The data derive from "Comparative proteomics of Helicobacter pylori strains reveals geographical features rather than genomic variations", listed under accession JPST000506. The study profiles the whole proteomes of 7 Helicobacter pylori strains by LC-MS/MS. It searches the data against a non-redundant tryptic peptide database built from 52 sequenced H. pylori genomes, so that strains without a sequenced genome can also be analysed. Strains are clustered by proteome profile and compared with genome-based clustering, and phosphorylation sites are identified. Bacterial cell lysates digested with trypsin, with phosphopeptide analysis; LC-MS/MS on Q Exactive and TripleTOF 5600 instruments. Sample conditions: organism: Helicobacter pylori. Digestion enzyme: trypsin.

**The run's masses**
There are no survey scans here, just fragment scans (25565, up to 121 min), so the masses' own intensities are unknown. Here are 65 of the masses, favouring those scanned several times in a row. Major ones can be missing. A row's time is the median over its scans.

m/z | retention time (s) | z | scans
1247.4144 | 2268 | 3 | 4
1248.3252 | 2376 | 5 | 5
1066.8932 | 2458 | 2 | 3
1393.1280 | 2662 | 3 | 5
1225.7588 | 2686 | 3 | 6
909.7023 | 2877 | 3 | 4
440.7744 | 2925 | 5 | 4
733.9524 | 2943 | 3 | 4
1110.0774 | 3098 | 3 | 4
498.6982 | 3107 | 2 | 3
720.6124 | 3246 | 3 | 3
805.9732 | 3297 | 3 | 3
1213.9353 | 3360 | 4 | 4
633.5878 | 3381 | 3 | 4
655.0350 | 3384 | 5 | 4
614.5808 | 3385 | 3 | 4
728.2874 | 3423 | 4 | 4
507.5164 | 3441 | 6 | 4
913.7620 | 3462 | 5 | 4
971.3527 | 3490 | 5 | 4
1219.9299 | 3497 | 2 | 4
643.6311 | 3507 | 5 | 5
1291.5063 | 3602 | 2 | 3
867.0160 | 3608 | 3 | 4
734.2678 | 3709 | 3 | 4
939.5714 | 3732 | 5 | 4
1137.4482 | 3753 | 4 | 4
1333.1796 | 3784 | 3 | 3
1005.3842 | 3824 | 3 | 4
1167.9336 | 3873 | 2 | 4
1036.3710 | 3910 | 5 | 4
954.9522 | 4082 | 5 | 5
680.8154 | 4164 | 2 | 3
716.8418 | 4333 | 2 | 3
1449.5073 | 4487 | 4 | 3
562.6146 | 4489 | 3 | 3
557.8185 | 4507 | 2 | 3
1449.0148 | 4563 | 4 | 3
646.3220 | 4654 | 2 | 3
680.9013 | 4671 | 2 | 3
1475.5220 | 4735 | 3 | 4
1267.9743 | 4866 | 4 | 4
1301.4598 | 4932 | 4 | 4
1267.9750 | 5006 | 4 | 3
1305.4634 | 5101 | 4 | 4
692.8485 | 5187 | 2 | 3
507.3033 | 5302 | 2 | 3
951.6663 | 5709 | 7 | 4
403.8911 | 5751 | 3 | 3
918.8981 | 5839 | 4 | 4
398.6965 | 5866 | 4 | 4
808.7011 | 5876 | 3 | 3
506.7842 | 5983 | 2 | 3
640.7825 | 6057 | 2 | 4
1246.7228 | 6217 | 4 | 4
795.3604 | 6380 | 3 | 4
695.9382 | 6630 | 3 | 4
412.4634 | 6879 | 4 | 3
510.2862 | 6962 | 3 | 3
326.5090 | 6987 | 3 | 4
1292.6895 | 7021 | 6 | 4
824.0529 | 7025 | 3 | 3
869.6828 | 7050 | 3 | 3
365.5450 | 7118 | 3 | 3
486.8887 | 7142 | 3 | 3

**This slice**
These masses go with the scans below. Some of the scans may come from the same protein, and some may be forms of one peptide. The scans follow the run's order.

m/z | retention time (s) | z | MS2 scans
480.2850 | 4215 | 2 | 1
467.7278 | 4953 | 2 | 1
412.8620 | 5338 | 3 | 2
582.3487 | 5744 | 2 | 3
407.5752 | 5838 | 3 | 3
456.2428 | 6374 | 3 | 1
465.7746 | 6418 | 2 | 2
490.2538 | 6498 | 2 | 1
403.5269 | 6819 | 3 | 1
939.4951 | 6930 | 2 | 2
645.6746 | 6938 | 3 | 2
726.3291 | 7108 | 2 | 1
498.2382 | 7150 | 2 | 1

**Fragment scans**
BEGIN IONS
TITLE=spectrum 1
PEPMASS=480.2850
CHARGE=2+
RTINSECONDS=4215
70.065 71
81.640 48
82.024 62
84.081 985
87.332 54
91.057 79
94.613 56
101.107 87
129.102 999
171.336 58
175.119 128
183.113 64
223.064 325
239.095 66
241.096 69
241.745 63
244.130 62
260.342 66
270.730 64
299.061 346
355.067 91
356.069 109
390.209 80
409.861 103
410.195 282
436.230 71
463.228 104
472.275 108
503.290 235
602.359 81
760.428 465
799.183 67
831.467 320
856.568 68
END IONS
Peptide: KASAVITNR, probability 0.99
Protein: Phosphoenolpyruvate synthase (ppsA, P56070)
Assigned peaks: 84.08 (K-NH3 immonium) | 101.11 (a1) | 175.12 (y1) | 183.11 (b2-NH3) | 390.21 (y3) | 503.29 (y4) | 602.36 (y5) | 760.43 (y7) | 831.47 (y8)

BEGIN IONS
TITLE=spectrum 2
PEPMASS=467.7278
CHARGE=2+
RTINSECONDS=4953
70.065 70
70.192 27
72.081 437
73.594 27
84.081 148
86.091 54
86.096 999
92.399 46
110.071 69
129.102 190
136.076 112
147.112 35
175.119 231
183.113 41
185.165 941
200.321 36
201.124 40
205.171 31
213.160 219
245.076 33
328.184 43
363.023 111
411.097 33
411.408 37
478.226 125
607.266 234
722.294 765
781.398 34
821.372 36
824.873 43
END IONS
Peptide: LVDESTDR, probability 0.99
Protein: Nitrogen fixation protein NifU (C2842_01155, A0AAC8MZG5)
Assigned peaks: 72.08 (V immonium) | 86.10 (L/I immonium) | 175.12 (y1) | 185.17 (a2) | 213.16 (b2) | 245.08 (internal-DE) | 328.18 (b3) | 478.23 (y4) | 607.27 (y5) | 722.29 (y6) | 821.37 (y7)

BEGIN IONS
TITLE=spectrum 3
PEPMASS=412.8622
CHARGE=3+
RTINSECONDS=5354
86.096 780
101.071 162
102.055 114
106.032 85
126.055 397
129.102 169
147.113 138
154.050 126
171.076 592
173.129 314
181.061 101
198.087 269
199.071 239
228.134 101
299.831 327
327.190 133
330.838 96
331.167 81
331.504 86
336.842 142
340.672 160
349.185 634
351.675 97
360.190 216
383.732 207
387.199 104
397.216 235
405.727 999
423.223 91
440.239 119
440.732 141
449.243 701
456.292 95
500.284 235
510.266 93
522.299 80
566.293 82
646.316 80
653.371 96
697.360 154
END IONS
Peptide: no reliable match

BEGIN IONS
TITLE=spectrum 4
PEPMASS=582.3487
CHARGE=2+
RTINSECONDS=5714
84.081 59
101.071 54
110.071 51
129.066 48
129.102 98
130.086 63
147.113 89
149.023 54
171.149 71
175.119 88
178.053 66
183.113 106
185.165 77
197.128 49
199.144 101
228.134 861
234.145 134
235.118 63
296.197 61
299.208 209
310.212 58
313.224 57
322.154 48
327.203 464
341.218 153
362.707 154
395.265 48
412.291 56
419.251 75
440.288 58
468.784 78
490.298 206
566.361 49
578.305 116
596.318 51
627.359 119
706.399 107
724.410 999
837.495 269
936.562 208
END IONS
Peptide: GAVVLPHGTGKK, probability 0.99
Protein: Large ribosomal subunit protein uL1 (rplA, P56029)
Assigned peaks: 84.08 (K-NH3 immonium) | 101.07 (a2) | 110.07 (H immonium) | 129.07 (b2) | 129.10 (y1-H2O) | 130.09 (y1-NH3) | 147.11 (y1) | 171.15 (internal-VV-CO) | 199.14 (internal-VV) | 228.13 (b3) | 235.12 (internal-PH) | 299.21 (a4) | 310.21 (internal-VLP) | 327.20 (b4) | 362.71 (y7++) | 412.29 (a5) | 419.25 (y8++) | 440.29 (b5) | 468.78 (y9++) | 490.30 (y5) | 578.31 (internal-PHGTGK) | 627.36 (y6) | 706.40 (y7-H2O) | 724.41 (y7) | 837.50 (y8) | 936.56 (y9)

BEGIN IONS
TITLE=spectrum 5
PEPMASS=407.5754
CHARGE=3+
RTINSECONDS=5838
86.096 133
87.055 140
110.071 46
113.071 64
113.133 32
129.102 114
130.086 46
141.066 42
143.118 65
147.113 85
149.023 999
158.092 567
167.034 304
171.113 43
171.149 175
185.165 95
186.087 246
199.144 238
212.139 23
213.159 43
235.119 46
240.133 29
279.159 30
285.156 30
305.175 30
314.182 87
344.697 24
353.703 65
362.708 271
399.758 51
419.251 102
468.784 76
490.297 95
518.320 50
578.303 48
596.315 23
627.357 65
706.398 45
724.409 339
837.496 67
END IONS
Relative to scan 4, the neutral mass is about 57.02 Da heavier. The peaks in common include that scan's y1, y5, y6, y7, y7++, y8, y8++ and y9++. Shifted by that mass: that scan's b2 to 186.09, b3 to 285.16.
Peptide: [+57.0215]-GAVVLPHGTGKK, probability 0.70
Protein: Large ribosomal subunit protein uL1 (rplA, P56029), if the peptide is right
Assigned peaks: 86.10 (L/I immonium) | 87.06 (a1) | 110.07 (H immonium) | 129.10 (y1-H2O) | 130.09 (y1-NH3) | 143.12 (internal-AV-CO) | 147.11 (y1) | 158.09 (a2) | 171.11 (internal-AV) | 171.15 (internal-VV-CO) | 185.17 (internal-VL-CO) | 186.09 (b2) | 199.14 (internal-VV) | 213.16 (internal-VL) | 235.12 (internal-PH) | 285.16 (b3) | 305.18 (y6-H2O++) | 314.18 (y6++) | 353.70 (y7-H2O++) | 362.71 (y7++) | 419.25 (y8++) | 468.78 (y9++) | 490.30 (y5) | 518.32 (y10++) | 578.30 (internal-PHGTGK) | 627.36 (y6) | 706.40 (y7-H2O) | 724.41 (y7) | 837.50 (y8)

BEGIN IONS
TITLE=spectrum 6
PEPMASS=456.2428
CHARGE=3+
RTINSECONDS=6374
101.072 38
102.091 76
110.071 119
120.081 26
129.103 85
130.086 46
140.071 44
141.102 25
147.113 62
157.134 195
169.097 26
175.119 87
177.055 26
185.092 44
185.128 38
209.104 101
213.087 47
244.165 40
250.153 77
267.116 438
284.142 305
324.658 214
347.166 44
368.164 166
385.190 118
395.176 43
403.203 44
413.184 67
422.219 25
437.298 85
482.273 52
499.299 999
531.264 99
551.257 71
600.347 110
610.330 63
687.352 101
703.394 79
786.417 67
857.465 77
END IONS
Peptide: ALTSHAVGVQNNR, probability 0.85
Protein: Flagellin B (flaB, Q07911)
Assigned peaks: 101.07 (Q immonium) | 110.07 (H immonium) | 157.13 (a2) | 175.12 (y1) | 185.13 (b2) | 403.20 (y3) | 531.26 (y4) | 687.35 (y6) | 786.42 (y7) | 857.47 (y8)

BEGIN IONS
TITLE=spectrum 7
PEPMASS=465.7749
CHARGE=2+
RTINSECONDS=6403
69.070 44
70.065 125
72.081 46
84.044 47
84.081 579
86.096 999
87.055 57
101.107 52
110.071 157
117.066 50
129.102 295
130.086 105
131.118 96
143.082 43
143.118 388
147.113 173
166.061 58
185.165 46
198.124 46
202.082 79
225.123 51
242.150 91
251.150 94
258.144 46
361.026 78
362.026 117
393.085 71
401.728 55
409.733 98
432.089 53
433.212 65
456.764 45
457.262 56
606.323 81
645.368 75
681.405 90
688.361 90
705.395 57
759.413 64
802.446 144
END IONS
Peptide: KPVGTGPFK, probability 0.90
Protein: ABC transporter substrate-binding protein (F7218_00975, A0A7K1NYG6)
Assigned peaks: 70.07 (P immonium) | 72.08 (V immonium) | 84.08 (K-NH3 immonium) | 101.11 (a1) | 129.10 (y1-H2O) | 130.09 (y1-NH3) | 147.11 (y1) | 242.15 (b5++) | 258.14 (internal-VGT) | 401.73 (y8++) | 456.76 (prec-H2O++) | 457.26 (prec-NH3++) | 606.32 (y6) | 688.36 (y7-NH3) | 705.40 (y7) | 802.45 (y8)

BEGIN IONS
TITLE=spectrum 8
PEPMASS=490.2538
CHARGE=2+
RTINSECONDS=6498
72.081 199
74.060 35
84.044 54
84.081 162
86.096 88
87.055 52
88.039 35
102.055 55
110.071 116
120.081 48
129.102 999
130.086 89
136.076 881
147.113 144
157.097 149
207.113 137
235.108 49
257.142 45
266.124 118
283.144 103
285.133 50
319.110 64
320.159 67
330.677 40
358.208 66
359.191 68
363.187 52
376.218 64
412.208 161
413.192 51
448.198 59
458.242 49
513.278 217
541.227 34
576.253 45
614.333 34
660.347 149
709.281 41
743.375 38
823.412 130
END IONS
Peptide: GVYFHQTK, probability 0.98
Protein: ABC transporter substrate-binding protein (F7218_00975, A0A7K1NYG6)
Assigned peaks: 72.08 (V immonium) | 74.06 (T immonium) | 84.04 (Q-NH3 immonium) | 84.08 (K-NH3 immonium) | 110.07 (H immonium) | 120.08 (F immonium) | 129.10 (a2) | 130.09 (y1-NH3) | 136.08 (Y immonium) | 147.11 (y1) | 157.10 (b2) | 257.14 (y4++) | 266.12 (internal-HQ) | 285.13 (internal-FH) | 320.16 (b3) | 330.68 (y5++) | 358.21 (y3-H2O) | 359.19 (y3-NH3) | 376.22 (y3) | 412.21 (y6++) | 413.19 (internal-FHQ) | 448.20 (internal-YFH) | 513.28 (y4) | 576.25 (internal-YFHQ) | 660.35 (y5) | 823.41 (y6)

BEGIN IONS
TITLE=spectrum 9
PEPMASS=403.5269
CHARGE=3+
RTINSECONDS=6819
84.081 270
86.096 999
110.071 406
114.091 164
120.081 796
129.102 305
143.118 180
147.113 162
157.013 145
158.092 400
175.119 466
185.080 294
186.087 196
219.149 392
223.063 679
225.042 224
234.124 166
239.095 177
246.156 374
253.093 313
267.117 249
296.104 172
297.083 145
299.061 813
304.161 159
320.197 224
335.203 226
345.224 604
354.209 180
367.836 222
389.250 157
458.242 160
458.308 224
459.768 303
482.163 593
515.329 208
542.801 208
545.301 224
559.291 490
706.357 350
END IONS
Peptide: DHNDPN[+0.9840]GLVAR, probability 0.95
Protein: Type IV secretion system protein CagE (cagE, Q9ZLT4)
Assigned peaks: 86.10 (L/I immonium) | 110.07 (H immonium) | 158.09 (y1-NH3) | 175.12 (y1) | 246.16 (y2) | 253.09 (b2) | 345.22 (y3) | 458.31 (y4) | 482.16 (b4) | 515.33 (y5)

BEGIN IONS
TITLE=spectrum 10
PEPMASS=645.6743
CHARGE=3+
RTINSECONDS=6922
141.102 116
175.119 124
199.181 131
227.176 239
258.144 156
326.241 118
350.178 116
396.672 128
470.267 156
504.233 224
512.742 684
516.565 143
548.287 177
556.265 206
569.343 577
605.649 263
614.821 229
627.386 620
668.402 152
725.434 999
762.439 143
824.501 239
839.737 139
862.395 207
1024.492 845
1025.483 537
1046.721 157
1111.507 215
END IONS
Peptide: [+57.0215]-KNAVVVGVSPDNAQSHQK, probability 0.30 / K[+57.0215]NAVVVGVSPDNAQSHQK, probability 0.05
Localization is not certain.
Protein: Putative peroxiredoxin bcp (bcp, A0ABD7CAH1), if the peptide is right
Assigned peaks, assuming the first: 258.14 (y2-NH3) | 470.27 (b4) | 504.23 (y9-NH3++) | 512.74 (y9++) | 556.27 (y10++) | 569.34 (b5) | 668.40 (b6) | 725.43 (b7) | 824.50 (b8) | 1024.49 (y9) | 1111.51 (y10)

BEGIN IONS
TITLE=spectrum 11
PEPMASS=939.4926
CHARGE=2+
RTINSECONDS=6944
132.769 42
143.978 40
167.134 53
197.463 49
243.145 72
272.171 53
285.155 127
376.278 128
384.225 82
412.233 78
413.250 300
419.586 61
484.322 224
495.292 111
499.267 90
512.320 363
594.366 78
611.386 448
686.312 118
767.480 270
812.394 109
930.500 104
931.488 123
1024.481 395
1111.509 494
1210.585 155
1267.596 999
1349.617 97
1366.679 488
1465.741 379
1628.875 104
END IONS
Peptide: KNAVVVGVSPDNAQSHQK, probability 0.99
Protein: Putative peroxiredoxin bcp (bcp, A0ABD7CAH1)
Assigned peaks: 243.15 (b2) | 285.16 (internal-NAV) | 384.23 (internal-NAVV) | 412.23 (y3) | 413.25 (b4) | 484.32 (a5) | 495.29 (b5-NH3) | 499.27 (y4) | 512.32 (b5) | 594.37 (b6-NH3) | 611.39 (b6) | 767.48 (b8) | 812.39 (y7) | 930.50 (prec-H2O++) | 1024.48 (y9) | 1111.51 (y10) | 1210.59 (y11) | 1267.60 (y12) | 1366.68 (y13) | 1465.74 (y14)

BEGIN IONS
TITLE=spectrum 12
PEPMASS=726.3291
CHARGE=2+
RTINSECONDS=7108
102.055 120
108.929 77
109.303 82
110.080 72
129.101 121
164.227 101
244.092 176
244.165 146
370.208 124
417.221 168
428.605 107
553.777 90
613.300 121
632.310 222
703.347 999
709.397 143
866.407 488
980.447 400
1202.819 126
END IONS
Peptide: LDNENYANTGGQR, probability 0.90
Protein: PorB subunit of pyruvate:flavodoxin oxidoreductase (porB, O68224)
Assigned peaks: 102.06 (E immonium) | 244.09 (internal-NE) | 417.22 (y4) | 632.31 (y6) | 703.35 (y7) | 866.41 (y8) | 980.45 (y9)

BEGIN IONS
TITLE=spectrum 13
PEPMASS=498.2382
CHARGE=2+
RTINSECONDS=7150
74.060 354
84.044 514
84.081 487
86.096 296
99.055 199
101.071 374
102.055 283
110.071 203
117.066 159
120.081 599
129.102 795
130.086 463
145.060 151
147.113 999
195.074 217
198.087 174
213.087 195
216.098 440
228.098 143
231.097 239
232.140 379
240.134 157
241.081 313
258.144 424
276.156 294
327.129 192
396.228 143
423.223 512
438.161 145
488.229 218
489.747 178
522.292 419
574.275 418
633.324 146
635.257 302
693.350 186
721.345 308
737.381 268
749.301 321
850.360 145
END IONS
Peptide: EESQVFEK, probability 0.95
Protein: Phosphoenolpyruvate synthase (ppsA, P56070)
Assigned peaks: 84.04 (E-H2O immonium) | 84.08 (K-NH3 immonium) | 101.07 (Q immonium) | 102.06 (a1) | 120.08 (F immonium) | 129.10 (y1-H2O) | 130.09 (y1-NH3) | 147.11 (y1) | 231.10 (a2) | 241.08 (b2-H2O) | 258.14 (y2-H2O) | 276.16 (y2) | 423.22 (y3) | 522.29 (y4) | 633.32 (y5-NH3) | 737.38 (y6)

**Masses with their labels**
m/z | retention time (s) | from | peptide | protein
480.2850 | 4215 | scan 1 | KASAVITNR | ppsA
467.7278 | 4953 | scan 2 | LVDESTDR | Nitrogen fixation protein NifU (A0AAC8MZG5)
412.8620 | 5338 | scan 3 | no label | -
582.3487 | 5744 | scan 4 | GAVVLPHGTGKK | rplA
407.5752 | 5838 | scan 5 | [+57.0215]-GAVVLPHGTGKK (uncertain) | rplA, if the peptide is right
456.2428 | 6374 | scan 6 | ALTSHAVGVQNNR | flaB
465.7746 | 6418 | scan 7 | KPVGTGPFK | ABC transporter substrate-binding protein (A0A7K1NYG6)
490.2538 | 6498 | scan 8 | GVYFHQTK | ABC transporter substrate-binding protein (A0A7K1NYG6)
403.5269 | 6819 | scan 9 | DHNDPN[+0.9840]GLVAR | cagE
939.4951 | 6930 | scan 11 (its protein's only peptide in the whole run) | KNAVVVGVSPDNAQSHQK | bcp (rests on one peptide)
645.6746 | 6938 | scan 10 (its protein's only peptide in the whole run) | [+57.0215]-KNAVVVGVSPDNAQSHQK (only a guess) | bcp, if the peptide is right (rests on one peptide)
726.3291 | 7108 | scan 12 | LDNENYANTGGQR | porB
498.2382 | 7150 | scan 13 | EESQVFEK | ppsA

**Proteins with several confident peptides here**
- Scans 1 and 13: 2 peptides of Phosphoenolpyruvate synthase (ppsA, P56070). These scans cover residues 348-355 and 416-424 of its 812 residues.
- Scans 7 and 8: 2 peptides of ABC transporter substrate-binding protein (F7218_00975, A0A7K1NYG6). These scans cover residues 115-122 and 223-231 of its 549 residues.